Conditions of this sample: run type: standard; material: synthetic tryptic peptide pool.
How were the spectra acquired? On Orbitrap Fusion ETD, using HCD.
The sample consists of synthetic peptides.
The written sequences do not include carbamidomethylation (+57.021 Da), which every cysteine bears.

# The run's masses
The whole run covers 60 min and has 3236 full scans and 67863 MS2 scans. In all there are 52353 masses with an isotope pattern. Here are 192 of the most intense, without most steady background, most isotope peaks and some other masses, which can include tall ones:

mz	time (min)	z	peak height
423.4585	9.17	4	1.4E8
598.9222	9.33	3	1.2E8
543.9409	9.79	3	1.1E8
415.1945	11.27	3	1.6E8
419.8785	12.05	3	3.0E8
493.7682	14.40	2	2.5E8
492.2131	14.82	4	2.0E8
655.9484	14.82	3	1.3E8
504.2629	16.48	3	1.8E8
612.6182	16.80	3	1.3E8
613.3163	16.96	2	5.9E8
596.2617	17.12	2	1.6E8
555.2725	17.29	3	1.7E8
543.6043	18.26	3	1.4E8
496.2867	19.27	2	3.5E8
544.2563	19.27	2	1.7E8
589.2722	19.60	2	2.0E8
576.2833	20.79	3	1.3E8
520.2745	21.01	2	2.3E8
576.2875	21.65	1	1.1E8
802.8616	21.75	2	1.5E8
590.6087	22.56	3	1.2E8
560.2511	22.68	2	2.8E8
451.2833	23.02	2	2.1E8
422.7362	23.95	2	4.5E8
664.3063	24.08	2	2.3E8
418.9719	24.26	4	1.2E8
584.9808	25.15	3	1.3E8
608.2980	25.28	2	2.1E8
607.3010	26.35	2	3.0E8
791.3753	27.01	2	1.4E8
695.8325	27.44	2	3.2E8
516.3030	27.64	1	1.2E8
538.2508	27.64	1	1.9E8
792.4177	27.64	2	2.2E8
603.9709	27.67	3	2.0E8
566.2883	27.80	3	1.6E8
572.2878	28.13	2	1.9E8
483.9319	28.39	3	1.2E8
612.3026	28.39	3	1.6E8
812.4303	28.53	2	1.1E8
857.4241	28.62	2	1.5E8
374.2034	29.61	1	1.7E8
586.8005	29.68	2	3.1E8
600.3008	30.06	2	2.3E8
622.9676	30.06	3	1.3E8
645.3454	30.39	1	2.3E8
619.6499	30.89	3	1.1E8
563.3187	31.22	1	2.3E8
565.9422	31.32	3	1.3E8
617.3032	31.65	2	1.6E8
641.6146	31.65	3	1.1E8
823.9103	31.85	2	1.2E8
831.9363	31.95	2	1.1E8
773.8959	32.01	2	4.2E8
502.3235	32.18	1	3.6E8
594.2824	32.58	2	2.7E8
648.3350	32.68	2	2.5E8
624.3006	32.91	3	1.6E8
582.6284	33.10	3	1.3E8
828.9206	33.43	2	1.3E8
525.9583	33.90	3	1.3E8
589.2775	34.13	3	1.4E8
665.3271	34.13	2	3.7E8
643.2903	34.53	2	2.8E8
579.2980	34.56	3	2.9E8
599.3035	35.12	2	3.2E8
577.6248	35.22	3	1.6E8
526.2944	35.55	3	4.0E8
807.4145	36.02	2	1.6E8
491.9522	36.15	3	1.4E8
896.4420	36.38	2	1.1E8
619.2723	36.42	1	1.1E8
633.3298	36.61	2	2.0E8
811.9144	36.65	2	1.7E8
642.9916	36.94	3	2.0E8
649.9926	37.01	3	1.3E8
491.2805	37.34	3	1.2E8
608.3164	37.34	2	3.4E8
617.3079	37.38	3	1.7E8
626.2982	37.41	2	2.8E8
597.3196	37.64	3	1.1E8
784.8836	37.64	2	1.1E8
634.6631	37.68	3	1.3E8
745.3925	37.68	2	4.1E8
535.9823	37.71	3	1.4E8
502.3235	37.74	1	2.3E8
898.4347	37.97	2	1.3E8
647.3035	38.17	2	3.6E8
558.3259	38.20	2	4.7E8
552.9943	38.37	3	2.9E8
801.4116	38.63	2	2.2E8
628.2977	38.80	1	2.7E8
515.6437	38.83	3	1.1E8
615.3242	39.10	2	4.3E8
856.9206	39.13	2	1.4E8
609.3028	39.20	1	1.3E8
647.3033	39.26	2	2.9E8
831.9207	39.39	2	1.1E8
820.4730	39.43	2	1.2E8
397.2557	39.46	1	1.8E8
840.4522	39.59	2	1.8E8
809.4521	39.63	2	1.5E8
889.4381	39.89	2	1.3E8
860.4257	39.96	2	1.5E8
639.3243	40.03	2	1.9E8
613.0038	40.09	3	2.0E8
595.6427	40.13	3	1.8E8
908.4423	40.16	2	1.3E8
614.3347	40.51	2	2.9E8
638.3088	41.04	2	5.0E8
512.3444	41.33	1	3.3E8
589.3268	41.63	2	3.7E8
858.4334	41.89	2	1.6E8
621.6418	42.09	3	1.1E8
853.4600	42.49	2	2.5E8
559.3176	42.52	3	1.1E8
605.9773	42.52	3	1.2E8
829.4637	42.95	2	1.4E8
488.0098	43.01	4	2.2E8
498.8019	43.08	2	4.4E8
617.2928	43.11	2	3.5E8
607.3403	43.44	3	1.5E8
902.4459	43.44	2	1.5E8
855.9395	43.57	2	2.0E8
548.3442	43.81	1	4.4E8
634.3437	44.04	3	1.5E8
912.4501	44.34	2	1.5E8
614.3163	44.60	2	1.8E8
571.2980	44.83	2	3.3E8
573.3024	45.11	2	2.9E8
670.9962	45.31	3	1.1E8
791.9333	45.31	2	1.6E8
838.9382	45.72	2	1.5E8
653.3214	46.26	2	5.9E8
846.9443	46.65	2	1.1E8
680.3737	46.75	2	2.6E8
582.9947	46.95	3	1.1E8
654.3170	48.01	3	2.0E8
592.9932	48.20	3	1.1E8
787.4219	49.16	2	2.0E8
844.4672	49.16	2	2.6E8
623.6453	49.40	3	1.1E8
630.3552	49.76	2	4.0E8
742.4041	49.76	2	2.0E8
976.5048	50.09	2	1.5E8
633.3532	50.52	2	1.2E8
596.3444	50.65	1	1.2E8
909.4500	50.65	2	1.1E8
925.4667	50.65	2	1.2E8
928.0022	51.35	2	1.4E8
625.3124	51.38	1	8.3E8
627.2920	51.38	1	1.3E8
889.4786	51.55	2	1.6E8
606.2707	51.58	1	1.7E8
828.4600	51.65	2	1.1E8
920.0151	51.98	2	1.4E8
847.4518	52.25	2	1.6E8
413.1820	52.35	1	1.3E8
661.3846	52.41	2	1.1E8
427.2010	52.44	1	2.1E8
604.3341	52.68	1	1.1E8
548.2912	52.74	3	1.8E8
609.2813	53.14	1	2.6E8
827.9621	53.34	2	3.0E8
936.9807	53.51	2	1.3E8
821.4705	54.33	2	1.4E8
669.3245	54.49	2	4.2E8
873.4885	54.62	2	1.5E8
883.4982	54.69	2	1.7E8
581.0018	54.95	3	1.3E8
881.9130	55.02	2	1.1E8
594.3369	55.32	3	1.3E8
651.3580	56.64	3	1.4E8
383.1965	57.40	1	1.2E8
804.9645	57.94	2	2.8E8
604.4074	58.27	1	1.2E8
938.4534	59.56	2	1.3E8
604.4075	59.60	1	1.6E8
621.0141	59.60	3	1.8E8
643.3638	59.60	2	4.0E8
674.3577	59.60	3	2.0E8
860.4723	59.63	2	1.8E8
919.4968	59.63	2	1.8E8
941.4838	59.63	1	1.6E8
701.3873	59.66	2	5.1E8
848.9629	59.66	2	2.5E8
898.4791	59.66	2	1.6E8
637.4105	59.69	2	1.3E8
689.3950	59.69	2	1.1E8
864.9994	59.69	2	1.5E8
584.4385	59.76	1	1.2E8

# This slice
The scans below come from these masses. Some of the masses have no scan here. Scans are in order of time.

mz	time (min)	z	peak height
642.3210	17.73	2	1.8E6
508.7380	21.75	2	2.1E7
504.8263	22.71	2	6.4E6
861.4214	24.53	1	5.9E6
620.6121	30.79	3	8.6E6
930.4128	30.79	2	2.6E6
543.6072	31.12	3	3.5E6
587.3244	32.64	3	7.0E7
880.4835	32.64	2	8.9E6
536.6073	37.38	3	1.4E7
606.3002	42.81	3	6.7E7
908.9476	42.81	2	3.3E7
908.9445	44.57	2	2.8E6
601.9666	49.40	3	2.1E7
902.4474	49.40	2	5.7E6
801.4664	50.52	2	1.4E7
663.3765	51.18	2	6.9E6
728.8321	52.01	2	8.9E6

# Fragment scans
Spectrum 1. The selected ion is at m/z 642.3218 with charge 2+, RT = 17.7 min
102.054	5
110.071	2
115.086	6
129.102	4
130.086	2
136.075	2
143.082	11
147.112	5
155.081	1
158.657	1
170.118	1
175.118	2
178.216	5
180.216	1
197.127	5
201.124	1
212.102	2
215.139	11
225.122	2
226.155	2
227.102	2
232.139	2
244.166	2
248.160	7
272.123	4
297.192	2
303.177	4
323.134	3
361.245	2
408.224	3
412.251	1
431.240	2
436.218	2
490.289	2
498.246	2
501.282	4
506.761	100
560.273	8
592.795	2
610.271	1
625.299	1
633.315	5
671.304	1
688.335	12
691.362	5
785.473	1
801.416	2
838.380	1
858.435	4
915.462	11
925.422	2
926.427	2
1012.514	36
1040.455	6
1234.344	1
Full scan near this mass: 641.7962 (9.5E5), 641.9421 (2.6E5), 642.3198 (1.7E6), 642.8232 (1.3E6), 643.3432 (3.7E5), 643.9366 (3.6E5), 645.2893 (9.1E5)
Shortlist: {"AAEPGGLQEQAGR": 0.99}
Fragment annotation: 102.054 immonium E, 115.086 a(2)+, 143.082 b(2)+, 155.081 PG internal, 175.118 y(1)+, 212.102 PGG internal, 227.102 EP internal, 232.139 y(2)+, 272.123 b(3)+, 303.177 y(3)+, 431.240 y(4)+, 498.246 y(10)-NH3++, 506.761 y(10)++, 560.273 y(5)+, 633.315 p-H2O++, 671.304 y(6)-NH3+, 688.335 y(6)+, 801.416 y(7)+, 858.435 y(8)+, 915.462 y(9)+, 1012.514 y(10)+

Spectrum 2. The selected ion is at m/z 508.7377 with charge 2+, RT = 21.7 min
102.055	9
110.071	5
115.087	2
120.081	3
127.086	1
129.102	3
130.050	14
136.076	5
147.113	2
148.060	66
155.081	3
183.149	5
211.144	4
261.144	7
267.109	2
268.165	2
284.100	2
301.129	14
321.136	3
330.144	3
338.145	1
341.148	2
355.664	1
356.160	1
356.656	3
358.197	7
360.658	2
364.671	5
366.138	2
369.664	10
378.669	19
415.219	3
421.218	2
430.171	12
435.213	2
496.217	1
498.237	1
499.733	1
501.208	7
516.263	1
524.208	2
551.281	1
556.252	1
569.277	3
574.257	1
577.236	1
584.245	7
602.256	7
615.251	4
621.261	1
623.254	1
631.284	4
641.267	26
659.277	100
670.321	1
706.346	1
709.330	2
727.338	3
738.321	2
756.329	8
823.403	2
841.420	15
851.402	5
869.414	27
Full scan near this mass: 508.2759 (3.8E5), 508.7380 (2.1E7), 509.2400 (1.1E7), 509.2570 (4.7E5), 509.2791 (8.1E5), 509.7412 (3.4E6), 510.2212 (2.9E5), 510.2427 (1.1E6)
Shortlist: {"YHEATGPLE": 0.99}
Fragment annotation: 102.055 immonium E, 110.071 immonium H, 127.086 GP-CO internal, 130.050 y(1)-H2O+, 136.076 immonium Y, 148.060 y(1)+, 155.081 GP internal, 183.149 PL-CO internal, 211.144 PL internal, 261.144 y(2)+, 267.109 HE internal, 268.165 GPL internal, 301.129 b(2)+, 321.136 b(6)-H2O++, 330.144 b(6)++, 338.145 HEA internal, 358.197 y(3)+, 369.664 b(7)-H2O++, 378.669 b(7)++, 415.219 y(4)+, 430.171 b(3)+, 435.213 b(8)++, 499.733 p-H2O++, 501.208 b(4)+, 516.263 y(5)+, 574.257 a(5)+, 584.245 b(5)-H2O+, 602.256 b(5)+, 631.284 a(6)+, 641.267 b(6)-H2O+, 659.277 b(6)+, 738.321 b(7)-H2O+, 756.329 b(7)+, 841.420 a(8)+, 851.402 b(8)-H2O+, 869.414 b(8)+

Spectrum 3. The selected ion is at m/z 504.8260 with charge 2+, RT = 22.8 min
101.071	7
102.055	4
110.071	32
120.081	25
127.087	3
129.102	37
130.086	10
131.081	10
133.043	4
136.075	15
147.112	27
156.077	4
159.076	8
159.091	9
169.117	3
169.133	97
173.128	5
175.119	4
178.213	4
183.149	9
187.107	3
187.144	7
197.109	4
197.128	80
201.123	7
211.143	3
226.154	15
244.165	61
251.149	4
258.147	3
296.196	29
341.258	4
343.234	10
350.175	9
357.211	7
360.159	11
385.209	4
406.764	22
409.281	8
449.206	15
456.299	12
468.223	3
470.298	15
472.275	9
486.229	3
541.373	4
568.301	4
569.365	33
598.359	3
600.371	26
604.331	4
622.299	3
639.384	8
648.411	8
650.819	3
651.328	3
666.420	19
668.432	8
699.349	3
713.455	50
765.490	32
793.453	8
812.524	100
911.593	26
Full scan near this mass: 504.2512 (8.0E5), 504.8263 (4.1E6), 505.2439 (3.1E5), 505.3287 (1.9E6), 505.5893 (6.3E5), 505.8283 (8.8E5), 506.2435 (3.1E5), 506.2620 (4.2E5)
Shortlist: {"PVVLKEVPK": 0.99}
Fragment annotation: 102.055 immonium E, 129.102 y(1)-H2O+, 130.086 y(1)-NH3+, 147.112 y(1)+, 169.133 a(2)+, 197.128 b(2)+, 226.154 y(2)-H2O+, 244.165 y(2)+, 258.147 KE internal, 296.196 b(3)+, 341.258 VLK internal, 343.234 y(3)+, 357.211 KEV internal, 406.764 y(7)++, 409.281 b(4)+, 456.299 y(8)++, 470.298 VLKE internal, 472.275 y(4)+, 600.371 y(5)+, 648.411 b(6)-H2O+, 666.420 b(6)+, 713.455 y(6)+, 765.490 b(7)+, 812.524 y(7)+, 911.593 y(8)+

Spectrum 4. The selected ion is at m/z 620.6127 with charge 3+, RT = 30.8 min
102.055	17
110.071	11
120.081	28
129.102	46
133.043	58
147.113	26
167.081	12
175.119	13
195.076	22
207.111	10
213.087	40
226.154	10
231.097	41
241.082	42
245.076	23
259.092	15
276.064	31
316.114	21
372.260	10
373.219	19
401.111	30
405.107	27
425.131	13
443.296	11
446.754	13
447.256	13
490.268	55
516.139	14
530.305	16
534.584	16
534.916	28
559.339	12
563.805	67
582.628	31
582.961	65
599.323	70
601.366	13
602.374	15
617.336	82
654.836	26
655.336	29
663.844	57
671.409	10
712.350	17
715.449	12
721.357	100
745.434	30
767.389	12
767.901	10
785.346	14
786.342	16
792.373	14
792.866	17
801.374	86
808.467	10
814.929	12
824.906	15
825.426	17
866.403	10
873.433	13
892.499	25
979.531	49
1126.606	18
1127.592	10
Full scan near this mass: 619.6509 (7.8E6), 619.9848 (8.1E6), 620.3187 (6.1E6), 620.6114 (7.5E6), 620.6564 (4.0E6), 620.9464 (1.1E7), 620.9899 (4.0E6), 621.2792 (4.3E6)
Shortlist: {"EECDEAFSFKSNLQR": 0.99}
Fragment annotation: 102.055 a(1)+, 120.081 immonium F, 133.043 immonium C(cam), 175.119 y(1)+, 231.097 a(2)+, 241.082 b(2)-H2O+, 245.076 DE internal, 259.092 b(2)+, 276.064 CD internal, 316.114 DEA internal, 373.219 y(6)++, 401.111 b(3)-H2O+, 405.107 ECD internal, 446.754 y(7)++, 447.256 y(7)++ 13C, 490.268 y(8)++, 516.139 b(4)-H2O+, 530.305 y(4)+, 534.584 y(13)+++, 534.916 y(13)+++ 13C, 563.805 y(9)++, 599.323 y(10)++, 617.336 y(5)+, 654.836 y(11)-H2O++, 655.336 y(11)-NH3++, 663.844 y(11)++, 712.350 y(12)-H2O++, 721.357 y(12)++, 745.434 y(6)+, 792.373 y(13)-H2O++, 792.866 y(13)-NH3++, 801.374 y(13)++, 892.499 y(7)+, 979.531 y(8)+, 1126.606 y(9)+, 1127.592 y(9)+ 13C

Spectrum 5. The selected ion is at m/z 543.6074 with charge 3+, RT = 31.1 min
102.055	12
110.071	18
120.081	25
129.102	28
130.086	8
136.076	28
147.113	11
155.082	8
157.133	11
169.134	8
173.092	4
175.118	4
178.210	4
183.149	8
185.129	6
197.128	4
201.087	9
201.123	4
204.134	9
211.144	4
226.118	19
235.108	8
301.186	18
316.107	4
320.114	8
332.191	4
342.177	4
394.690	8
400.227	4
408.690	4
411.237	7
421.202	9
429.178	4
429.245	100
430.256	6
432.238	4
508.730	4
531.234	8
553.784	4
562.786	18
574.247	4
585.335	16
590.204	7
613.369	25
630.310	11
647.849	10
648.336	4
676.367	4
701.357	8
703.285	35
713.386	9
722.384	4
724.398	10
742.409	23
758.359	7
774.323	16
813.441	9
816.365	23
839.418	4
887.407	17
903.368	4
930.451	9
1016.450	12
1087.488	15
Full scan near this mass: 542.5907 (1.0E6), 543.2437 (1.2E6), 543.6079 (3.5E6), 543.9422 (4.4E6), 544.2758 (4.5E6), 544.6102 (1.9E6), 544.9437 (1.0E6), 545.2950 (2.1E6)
Shortlist: {"LCHYELAEALPQGK": 0.99}
Fragment annotation: 102.055 immonium E, 110.071 immonium H, 129.102 y(1)-H2O+, 130.086 y(1)-NH3+, 136.076 immonium Y, 147.113 y(1)+, 157.133 LA-CO internal, 173.092 AE-CO internal, 183.149 LP-CO internal, 185.129 LA internal, 201.087 AE internal, 204.134 y(2)+, 211.144 LP internal, 226.118 PQ internal, 332.191 y(3)+, 408.690 b(6)++, 411.237 y(4)-H2O+, 429.245 y(4)+, 430.256 y(4)+ 13C, 508.730 b(8)++, 574.247 b(4)+, 590.204 CHYE internal, 613.369 y(6)+, 703.285 b(5)+, 724.398 y(7)-H2O+, 742.409 y(7)+, 758.359 y(13)++, 813.441 y(8)+, 816.365 b(6)+, 887.407 b(7)+, 1016.450 b(8)+, 1087.488 b(9)+

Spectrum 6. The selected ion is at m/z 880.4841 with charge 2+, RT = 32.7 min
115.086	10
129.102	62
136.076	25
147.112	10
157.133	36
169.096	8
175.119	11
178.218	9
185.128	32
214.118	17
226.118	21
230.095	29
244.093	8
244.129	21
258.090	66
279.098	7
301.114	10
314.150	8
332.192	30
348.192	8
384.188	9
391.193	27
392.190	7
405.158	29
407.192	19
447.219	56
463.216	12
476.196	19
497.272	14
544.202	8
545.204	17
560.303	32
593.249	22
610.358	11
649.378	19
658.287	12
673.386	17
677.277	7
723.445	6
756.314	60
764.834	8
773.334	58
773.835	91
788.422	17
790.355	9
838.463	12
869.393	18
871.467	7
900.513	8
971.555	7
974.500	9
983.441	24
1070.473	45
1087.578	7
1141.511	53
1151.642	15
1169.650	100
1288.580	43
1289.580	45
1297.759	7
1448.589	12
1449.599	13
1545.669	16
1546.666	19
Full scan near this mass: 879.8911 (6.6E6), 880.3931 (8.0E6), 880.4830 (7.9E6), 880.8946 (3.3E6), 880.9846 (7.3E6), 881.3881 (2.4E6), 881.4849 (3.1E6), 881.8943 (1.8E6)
Shortlist: {"AIYDKPTANIILN[Deamidated]GQK": 0.99}
Fragment annotation: 129.102 y(1)-H2O+, 136.076 immonium Y, 147.112 y(1)+, 157.133 a(2)+, 185.128 b(2)+, 301.114 N[Deamidated]GQ internal, 332.192 y(3)+, 348.192 b(3)+, 384.188 PTAN internal, 407.192 YDK internal, 447.219 y(4)+, 463.216 b(4)+, 497.272 PTANI internal, 560.303 y(5)+, 610.358 PTANII internal, 649.378 y(12)++, 673.386 y(6)+, 788.422 y(14)++, 900.513 y(8)+, 971.555 y(9)+, 974.500 b(9)+, 1087.578 b(10)+, 1151.642 y(11)-H2O+, 1169.650 y(11)+

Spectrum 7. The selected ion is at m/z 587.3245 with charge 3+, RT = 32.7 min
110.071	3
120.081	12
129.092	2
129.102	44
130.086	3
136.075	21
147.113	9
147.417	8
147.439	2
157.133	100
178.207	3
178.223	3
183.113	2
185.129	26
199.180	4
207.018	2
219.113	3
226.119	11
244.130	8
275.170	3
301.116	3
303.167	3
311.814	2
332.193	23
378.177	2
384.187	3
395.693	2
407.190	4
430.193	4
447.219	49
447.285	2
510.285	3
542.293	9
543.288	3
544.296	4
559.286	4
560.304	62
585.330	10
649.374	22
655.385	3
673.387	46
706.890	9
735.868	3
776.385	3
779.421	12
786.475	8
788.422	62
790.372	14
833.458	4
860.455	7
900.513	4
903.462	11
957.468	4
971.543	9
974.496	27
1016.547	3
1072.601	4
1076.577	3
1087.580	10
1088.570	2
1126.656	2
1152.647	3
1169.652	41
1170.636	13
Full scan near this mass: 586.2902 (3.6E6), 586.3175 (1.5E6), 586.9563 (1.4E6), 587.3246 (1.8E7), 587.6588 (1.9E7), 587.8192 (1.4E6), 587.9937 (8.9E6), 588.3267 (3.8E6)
Same neutral mass as scan 6, at another charge and at about the same time. Shared peaks include that scan's y(3)+, y(4)+, y(5)+, y(6)+, y(8)+, y(11)+, y(12)++ and y(14)++.
Shortlist: {"AIYDKPTANIILN[Deamidated]GQK": 0.99}
Fragment annotation: 129.102 y(1)-H2O+, 130.086 y(1)-NH3+, 136.075 immonium Y, 147.113 y(1)+, 157.133 a(2)+, 185.129 b(2)+, 244.130 DK internal, 275.170 y(2)+, 301.116 N[Deamidated]GQ internal, 332.193 y(3)+, 384.187 PTAN internal, 407.190 YDK internal, 430.193 y(4)-NH3+, 447.219 y(4)+, 544.296 b(10)++, 560.304 y(5)+, 585.330 y(11)++, 649.374 y(12)++, 673.387 y(6)+, 706.890 y(13)++, 779.421 y(14)-H2O++, 786.475 y(7)+, 788.422 y(14)++, 860.455 b(8)+, 900.513 y(8)+, 957.468 b(9)-NH3+, 974.496 b(9)+, 1072.601 y(10)+, 1087.580 b(10)+, 1088.570 b(10)+ 13C, 1169.652 y(11)+

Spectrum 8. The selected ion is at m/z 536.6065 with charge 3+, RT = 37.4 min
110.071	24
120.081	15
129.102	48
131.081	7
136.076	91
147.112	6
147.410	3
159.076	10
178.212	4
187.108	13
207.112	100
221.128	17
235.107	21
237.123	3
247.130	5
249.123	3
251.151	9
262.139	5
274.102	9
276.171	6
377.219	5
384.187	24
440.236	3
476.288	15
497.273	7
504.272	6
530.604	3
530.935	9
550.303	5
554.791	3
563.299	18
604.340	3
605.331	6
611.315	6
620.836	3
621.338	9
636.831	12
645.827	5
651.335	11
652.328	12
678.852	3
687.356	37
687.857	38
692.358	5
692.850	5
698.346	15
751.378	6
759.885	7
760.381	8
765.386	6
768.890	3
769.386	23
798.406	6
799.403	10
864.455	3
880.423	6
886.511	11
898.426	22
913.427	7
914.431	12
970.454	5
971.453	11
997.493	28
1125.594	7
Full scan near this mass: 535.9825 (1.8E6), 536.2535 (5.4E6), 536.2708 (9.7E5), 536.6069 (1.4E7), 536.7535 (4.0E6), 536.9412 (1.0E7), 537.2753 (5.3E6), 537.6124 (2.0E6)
Shortlist: {"AYTFKVEASNLHLD": 0.99}
Fragment annotation: 110.071 immonium H, 120.081 immonium F, 131.081 AS-CO internal, 136.076 immonium Y, 159.076 AS internal, 207.112 a(2)+, 221.128 TF-CO internal, 235.107 b(2)+, 247.130 y(2)+, 249.123 TF internal, 251.151 LH internal, 276.171 FK internal, 377.219 TFK internal, 384.187 y(3)+, 476.288 TFKV internal, 497.273 y(4)+, 530.604 p-H2O+++, 530.935 p-NH3+++, 554.791 y(10)-NH3++, 563.299 y(10)++, 611.315 b(5)+, 636.831 y(11)++, 678.852 y(12)-NH3++, 687.356 y(12)++, 687.857 y(12)++ 13C, 698.346 y(6)+, 751.378 y(7)-H2O+, 759.885 y(13)-H2O++, 760.381 y(13)-NH3++, 768.890 y(13)++, 769.386 y(7)+, 880.423 y(8)-H2O+, 898.426 y(8)+, 997.493 b(9)+, 1125.594 y(10)+

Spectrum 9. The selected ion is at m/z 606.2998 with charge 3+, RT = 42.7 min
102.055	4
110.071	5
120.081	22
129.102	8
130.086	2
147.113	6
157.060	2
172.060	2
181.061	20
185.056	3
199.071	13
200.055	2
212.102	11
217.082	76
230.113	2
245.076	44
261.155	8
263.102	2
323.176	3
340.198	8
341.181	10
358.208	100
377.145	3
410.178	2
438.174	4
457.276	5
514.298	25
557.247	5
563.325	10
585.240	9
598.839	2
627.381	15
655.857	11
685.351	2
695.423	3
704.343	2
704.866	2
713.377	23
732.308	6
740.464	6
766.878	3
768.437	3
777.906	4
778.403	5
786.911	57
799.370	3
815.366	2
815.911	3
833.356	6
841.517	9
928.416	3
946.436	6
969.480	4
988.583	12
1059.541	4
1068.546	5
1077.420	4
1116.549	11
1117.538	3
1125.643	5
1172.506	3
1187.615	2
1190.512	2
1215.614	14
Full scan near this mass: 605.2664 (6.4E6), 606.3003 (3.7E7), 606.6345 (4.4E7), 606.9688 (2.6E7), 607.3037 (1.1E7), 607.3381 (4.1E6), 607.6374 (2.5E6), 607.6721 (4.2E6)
Shortlist: {"DEFDNAHFTLLGVPNK": 0.99}
Fragment annotation: 102.055 immonium E, 110.071 immonium H, 120.081 immonium F, 129.102 y(1)-H2O+, 130.086 y(1)-NH3+, 147.113 y(1)+, 212.102 PN internal, 217.082 a(2)+, 245.076 b(2)+, 261.155 y(2)+, 263.102 FD internal, 340.198 y(3)-H2O+, 341.181 y(3)-NH3+, 358.208 y(3)+, 377.145 FDN internal, 438.174 DNAH internal, 457.276 y(4)+, 514.298 y(5)+, 563.325 y(10)++, 598.839 y(11)++, 627.381 y(6)+, 655.857 y(12)++, 704.866 y(13)-NH3++, 713.377 y(13)++, 740.464 y(7)+, 777.906 y(14)-H2O++, 778.403 y(14)-NH3++, 786.911 y(14)++, 841.517 y(8)+, 988.583 y(9)+, 1077.420 b(9)+, 1125.643 y(10)+, 1172.506 b(10)-H2O+, 1190.512 b(10)+

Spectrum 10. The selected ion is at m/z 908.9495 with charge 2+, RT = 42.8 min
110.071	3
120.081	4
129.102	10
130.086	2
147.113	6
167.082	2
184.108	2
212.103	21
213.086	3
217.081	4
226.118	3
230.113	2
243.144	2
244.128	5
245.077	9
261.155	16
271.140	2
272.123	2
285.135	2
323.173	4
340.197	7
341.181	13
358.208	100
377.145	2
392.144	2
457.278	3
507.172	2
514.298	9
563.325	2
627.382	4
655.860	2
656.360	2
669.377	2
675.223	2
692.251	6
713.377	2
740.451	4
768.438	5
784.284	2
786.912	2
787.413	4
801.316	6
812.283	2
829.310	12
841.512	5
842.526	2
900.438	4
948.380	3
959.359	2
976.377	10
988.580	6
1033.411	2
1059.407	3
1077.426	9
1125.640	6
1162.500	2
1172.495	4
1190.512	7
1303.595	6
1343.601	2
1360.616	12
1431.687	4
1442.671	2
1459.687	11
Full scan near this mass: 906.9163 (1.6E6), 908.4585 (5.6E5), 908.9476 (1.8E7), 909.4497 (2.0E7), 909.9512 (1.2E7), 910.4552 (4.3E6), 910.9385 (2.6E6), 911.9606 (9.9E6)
Same neutral mass as scan 9, at another charge and at about the same time. The peaks in common include that scan's y(6)+, y(8)+, y(9)+, y(10)+, y(10)++, y(12)++, y(13)++ and y(14)++.
Shortlist: {"DEFDNAHFTLLGVPNK": 0.99}
Fragment annotation: 110.071 immonium H, 120.081 immonium F, 129.102 y(1)-H2O+, 130.086 y(1)-NH3+, 147.113 y(1)+, 184.108 PN-CO internal, 212.103 PN internal, 217.081 a(2)+, 243.144 y(2)-H2O+, 244.128 y(2)-NH3+, 245.077 b(2)+, 261.155 y(2)+, 285.135 HF internal, 340.197 y(3)-H2O+, 341.181 y(3)-NH3+, 358.208 y(3)+, 377.145 FDN internal, 392.144 b(3)+, 457.278 y(4)+, 507.172 b(4)+, 514.298 y(5)+, 563.325 y(10)++, 627.382 y(6)+, 655.860 y(12)++, 656.360 y(12)++ 13C, 675.223 b(6)-NH3+, 692.251 b(6)+, 713.377 y(13)++, 786.912 y(14)++, 787.413 y(14)++ 13C, 801.316 a(7)+, 812.283 b(7)-NH3+, 829.310 b(7)+, 841.512 y(8)+, 842.526 y(8)+ 13C, 900.438 p-NH3++, 948.380 a(8)+, 959.359 b(8)-NH3+, 976.377 b(8)+, 988.580 y(9)+, 1059.407 b(9)-H2O+, 1077.426 b(9)+, 1125.640 y(10)+, 1162.500 a(10)+, 1172.495 b(10)-H2O+, 1190.512 b(10)+, 1303.595 b(11)+, 1360.616 b(12)+, 1431.687 a(13)+, 1459.687 b(13)+

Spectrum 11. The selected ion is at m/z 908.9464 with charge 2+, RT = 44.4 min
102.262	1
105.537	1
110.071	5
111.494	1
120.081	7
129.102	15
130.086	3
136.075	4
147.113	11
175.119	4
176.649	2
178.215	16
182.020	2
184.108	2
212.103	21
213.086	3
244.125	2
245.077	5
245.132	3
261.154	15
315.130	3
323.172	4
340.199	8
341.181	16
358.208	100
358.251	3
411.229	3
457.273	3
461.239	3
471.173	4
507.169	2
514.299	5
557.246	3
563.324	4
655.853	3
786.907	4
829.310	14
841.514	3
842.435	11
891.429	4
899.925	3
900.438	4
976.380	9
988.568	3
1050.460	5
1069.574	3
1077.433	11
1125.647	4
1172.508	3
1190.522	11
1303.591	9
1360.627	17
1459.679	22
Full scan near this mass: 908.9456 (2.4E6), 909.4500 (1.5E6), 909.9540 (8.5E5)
Same neutral mass as scan 9, at another charge, but 2 min later. Recurring here: that scan's y(4)+, y(5)+, y(8)+, y(9)+, y(10)+, y(10)++, y(12)++ and y(14)++.
Shortlist: {"DEFDNAHFTLLGVPNK": 0.99}
Fragment annotation: 110.071 immonium H, 120.081 immonium F, 129.102 y(1)-H2O+, 130.086 y(1)-NH3+, 147.113 y(1)+, 184.108 PN-CO internal, 212.103 PN internal, 244.125 y(2)-NH3+, 245.077 b(2)+, 261.154 y(2)+, 340.199 y(3)-H2O+, 341.181 y(3)-NH3+, 358.208 y(3)+, 457.273 y(4)+, 507.169 b(4)+, 514.299 y(5)+, 563.324 y(10)++, 655.853 y(12)++, 786.907 y(14)++, 829.310 b(7)+, 841.514 y(8)+, 842.435 y(15)-H2O++, 899.925 p-H2O++, 900.438 p-NH3++, 976.380 b(8)+, 988.568 y(9)+, 1077.433 b(9)+, 1125.647 y(10)+, 1172.508 b(10)-H2O+, 1190.522 b(10)+, 1303.591 b(11)+, 1360.627 b(12)+, 1459.679 b(13)+

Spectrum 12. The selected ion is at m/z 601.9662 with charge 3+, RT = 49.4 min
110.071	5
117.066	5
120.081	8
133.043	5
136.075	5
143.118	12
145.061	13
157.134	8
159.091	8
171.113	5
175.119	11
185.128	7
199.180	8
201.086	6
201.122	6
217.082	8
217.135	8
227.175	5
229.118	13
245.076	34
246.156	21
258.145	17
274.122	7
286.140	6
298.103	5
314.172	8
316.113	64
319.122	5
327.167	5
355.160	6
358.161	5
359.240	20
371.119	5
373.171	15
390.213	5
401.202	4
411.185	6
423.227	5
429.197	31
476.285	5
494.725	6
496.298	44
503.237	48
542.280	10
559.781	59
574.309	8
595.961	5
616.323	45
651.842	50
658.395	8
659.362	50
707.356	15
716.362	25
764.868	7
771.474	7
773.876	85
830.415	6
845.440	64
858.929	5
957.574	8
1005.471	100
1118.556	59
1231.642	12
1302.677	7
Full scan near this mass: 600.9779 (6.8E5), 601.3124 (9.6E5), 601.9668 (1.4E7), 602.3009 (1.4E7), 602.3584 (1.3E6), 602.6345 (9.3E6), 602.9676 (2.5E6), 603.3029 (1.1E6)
Shortlist: {"SGIDEALLCWYHIAR": 0.99}
Fragment annotation: 110.071 immonium H, 117.066 a(2)+, 133.043 immonium C(cam), 136.075 immonium Y, 143.118 GI-CO internal, 145.061 b(2)+, 157.134 AL-CO internal, 159.091 immonium W, 171.113 GI internal, 175.119 y(1)+, 185.128 AL internal, 199.180 LL-CO internal, 201.086 EA internal, 201.122 ID-CO internal, 217.082 DE-CO internal, 227.175 LL internal, 229.118 ID internal, 245.076 DE internal, 246.156 y(2)+, 258.145 b(3)+, 274.122 LC internal, 286.140 GID internal, 298.103 DEA-H2O internal, 314.172 EAL internal, 316.113 DEA internal, 355.160 b(4)-H2O+, 358.161 IDE internal, 359.240 y(3)+, 373.171 b(4)+, 423.227 y(6)++, 429.197 IDEA internal, 494.725 y(7)-NH3++, 496.298 y(4)+, 503.237 y(7)++, 559.781 y(8)++, 595.961 p-H2O+++, 616.323 y(9)++, 651.842 y(10)++, 659.362 y(5)+, 707.356 y(11)-H2O++, 716.362 y(11)++, 764.868 y(12)-H2O++, 773.876 y(12)++, 830.415 y(13)++, 845.440 y(6)+, 858.929 y(14)++, 1005.471 y(7)+, 1118.556 y(8)+, 1231.642 y(9)+, 1302.677 y(10)+

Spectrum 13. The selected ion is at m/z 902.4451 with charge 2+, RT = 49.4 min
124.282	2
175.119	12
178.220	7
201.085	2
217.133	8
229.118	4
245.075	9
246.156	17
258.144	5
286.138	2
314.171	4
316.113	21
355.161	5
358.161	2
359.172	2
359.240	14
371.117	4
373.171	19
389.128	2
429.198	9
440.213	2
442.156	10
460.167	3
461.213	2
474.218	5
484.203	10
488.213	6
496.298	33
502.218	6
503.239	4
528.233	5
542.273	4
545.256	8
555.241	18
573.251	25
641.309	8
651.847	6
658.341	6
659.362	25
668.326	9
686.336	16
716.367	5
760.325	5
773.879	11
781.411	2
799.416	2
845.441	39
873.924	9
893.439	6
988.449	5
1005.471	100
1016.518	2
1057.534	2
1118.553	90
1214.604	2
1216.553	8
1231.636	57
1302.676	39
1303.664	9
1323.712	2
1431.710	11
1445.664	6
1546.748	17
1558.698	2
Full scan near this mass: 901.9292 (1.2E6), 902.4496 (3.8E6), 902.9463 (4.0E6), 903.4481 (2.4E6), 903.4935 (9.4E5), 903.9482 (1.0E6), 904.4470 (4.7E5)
Same neutral mass as scan 12, at another charge and at about the same time. The peaks in common include that scan's y(7)+, y(7)++, y(8)+, y(9)+, y(10)+, y(10)++, y(11)++ and y(12)++.
Shortlist: {"SGIDEALLCWYHIAR": 0.99}
Fragment annotation: 175.119 y(1)+, 201.085 EA internal, 229.118 ID internal, 245.075 DE internal, 246.156 y(2)+, 258.144 b(3)+, 286.138 GID internal, 314.171 EAL internal, 316.113 DEA internal, 355.161 b(4)-H2O+, 358.161 IDE internal, 359.240 y(3)+, 373.171 b(4)+, 429.198 IDEA internal, 474.218 a(5)+, 484.203 b(5)-H2O+, 496.298 y(4)+, 502.218 b(5)+, 503.239 y(7)++, 545.256 a(6)+, 555.241 b(6)-H2O+, 573.251 b(6)+, 651.847 y(10)++, 658.341 a(7)+, 659.362 y(5)+, 668.326 b(7)-H2O+, 686.336 b(7)+, 716.367 y(11)++, 773.879 y(12)++, 781.411 b(8)-H2O+, 799.416 b(8)+, 845.441 y(6)+, 893.439 p-H2O++, 988.449 y(7)-NH3+, 1005.471 y(7)+, 1118.553 y(8)+, 1214.604 y(9)-NH3+, 1231.636 y(9)+, 1302.676 y(10)+, 1303.664 y(10)+ 13C, 1431.710 y(11)+, 1445.664 b(12)+, 1546.748 y(12)+

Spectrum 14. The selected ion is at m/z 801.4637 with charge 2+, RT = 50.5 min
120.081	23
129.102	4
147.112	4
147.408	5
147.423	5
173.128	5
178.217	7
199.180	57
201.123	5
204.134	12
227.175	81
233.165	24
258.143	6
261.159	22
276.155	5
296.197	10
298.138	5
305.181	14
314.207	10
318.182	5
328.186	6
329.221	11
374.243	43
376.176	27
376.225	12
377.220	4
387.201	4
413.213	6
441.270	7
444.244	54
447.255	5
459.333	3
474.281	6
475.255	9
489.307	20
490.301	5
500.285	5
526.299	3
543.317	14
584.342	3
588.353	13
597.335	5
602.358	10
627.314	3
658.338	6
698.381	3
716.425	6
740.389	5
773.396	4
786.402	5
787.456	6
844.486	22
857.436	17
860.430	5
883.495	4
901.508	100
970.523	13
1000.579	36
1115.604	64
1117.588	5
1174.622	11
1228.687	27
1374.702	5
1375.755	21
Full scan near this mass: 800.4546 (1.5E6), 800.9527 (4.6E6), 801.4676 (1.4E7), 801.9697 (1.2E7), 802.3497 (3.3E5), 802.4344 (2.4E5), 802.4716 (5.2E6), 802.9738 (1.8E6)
Shortlist: {"LFLLDVGGAQVLATGK": 0.99}
Fragment annotation: 120.081 immonium F, 129.102 y(1)-H2O+, 147.112 y(1)+, 199.180 LL-CO internal, 204.134 y(2)+, 227.175 LL internal, 233.165 a(2)+, 261.159 b(2)+, 305.181 y(3)+, 328.186 LDV internal, 374.243 b(3)+, 441.270 LLDV internal, 489.307 y(5)+, 584.342 b(5)-H2O+, 602.358 b(5)+, 716.425 y(7)+, 787.456 y(8)+, 844.486 y(9)+, 883.495 y(10)-H2O+, 901.508 y(10)+, 1000.579 y(11)+, 1115.604 y(12)+, 1228.687 y(13)+

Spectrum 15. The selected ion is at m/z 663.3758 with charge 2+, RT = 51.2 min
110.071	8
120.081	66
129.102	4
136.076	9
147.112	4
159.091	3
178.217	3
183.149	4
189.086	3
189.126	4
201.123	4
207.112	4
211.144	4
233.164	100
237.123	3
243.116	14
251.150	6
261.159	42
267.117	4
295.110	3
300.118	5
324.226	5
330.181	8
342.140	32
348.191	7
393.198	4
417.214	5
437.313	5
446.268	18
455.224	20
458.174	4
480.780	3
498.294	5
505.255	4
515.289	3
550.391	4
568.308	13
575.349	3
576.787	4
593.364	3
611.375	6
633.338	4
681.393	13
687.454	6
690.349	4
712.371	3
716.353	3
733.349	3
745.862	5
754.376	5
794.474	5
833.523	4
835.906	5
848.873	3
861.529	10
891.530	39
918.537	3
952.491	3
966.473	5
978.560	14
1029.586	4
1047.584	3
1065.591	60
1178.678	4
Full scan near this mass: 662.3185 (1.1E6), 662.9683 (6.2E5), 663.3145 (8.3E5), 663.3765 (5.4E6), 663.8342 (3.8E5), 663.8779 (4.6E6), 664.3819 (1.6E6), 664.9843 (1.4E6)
Shortlist: {"FLSSPLLILHGE": 0.99}
Fragment annotation: 110.071 immonium H, 120.081 immonium F, 183.149 PL-CO internal, 201.123 LS internal, 211.144 PL internal, 233.164 a(2)+, 251.150 LH internal, 261.159 b(2)+, 324.226 PLL internal, 330.181 b(3)-H2O+, 342.140 y(3)+, 348.191 b(3)+, 417.214 b(4)-H2O+, 437.313 PLLI internal, 446.268 y(8)++, 455.224 y(4)+, 480.780 y(9)-H2O++, 550.391 PLLIL internal, 568.308 y(5)+, 681.393 y(6)+, 687.454 PLLILH internal, 794.474 y(7)+, 891.530 y(8)+, 978.560 y(9)+, 1047.584 y(10)-H2O+, 1065.591 y(10)+

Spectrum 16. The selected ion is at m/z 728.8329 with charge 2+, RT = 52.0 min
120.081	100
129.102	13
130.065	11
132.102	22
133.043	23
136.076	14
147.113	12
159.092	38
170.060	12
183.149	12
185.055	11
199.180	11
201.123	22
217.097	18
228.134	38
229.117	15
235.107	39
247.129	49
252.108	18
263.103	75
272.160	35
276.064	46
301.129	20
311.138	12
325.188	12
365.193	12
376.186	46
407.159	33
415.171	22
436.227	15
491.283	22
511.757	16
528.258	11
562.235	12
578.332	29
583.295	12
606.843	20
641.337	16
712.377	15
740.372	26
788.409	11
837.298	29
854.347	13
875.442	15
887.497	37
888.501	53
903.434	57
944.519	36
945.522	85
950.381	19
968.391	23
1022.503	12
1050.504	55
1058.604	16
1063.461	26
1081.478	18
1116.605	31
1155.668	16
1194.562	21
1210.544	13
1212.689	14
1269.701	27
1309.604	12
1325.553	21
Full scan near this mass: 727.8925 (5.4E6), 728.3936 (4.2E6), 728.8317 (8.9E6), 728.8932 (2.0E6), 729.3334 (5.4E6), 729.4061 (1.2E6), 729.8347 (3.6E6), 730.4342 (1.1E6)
Shortlist: {"FDLINHYFCDL": 0.99}
Fragment annotation: 120.081 immonium F, 132.102 y(1)+, 133.043 immonium C(cam), 136.076 immonium Y, 228.134 IN internal, 229.117 y(2)-H2O+, 235.107 a(2)+, 247.129 y(2)+, 252.108 NH internal, 263.103 b(2)+, 276.064 CD internal, 301.129 HY internal, 311.138 YF internal, 365.193 INH internal, 376.186 b(3)+, 407.159 y(3)+, 415.171 NHY internal, 528.258 INHY internal, 562.235 NHYF internal, 712.377 a(6)+, 740.372 b(6)+, 854.347 y(6)+, 875.442 a(7)+, 903.434 b(7)+, 950.381 y(7)-H2O+, 968.391 y(7)+, 1022.503 a(8)+, 1050.504 b(8)+, 1063.461 y(8)-H2O+, 1081.478 y(8)+, 1194.562 y(9)+, 1210.544 b(9)+, 1325.553 b(10)+

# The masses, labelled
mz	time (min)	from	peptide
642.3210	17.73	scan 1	AAEPGGLQEQAGR
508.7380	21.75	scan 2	YHEATGPLE
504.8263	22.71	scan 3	PVVLKEVPK
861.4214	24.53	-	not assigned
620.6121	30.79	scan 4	EECDEAFSFKSNLQR
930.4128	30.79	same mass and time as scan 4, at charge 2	EECDEAFSFKSNLQR
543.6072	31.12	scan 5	LCHYELAEALPQGK
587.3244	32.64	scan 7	AIYDKPTANIILN[Deamidated]GQK
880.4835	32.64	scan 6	AIYDKPTANIILN[Deamidated]GQK
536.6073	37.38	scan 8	AYTFKVEASNLHLD
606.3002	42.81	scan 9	DEFDNAHFTLLGVPNK
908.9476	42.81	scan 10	DEFDNAHFTLLGVPNK
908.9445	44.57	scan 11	DEFDNAHFTLLGVPNK
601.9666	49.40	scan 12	SGIDEALLCWYHIAR
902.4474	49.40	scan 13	SGIDEALLCWYHIAR
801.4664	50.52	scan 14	LFLLDVGGAQVLATGK
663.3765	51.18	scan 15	FLSSPLLILHGE
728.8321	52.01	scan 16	FDLINHYFCDL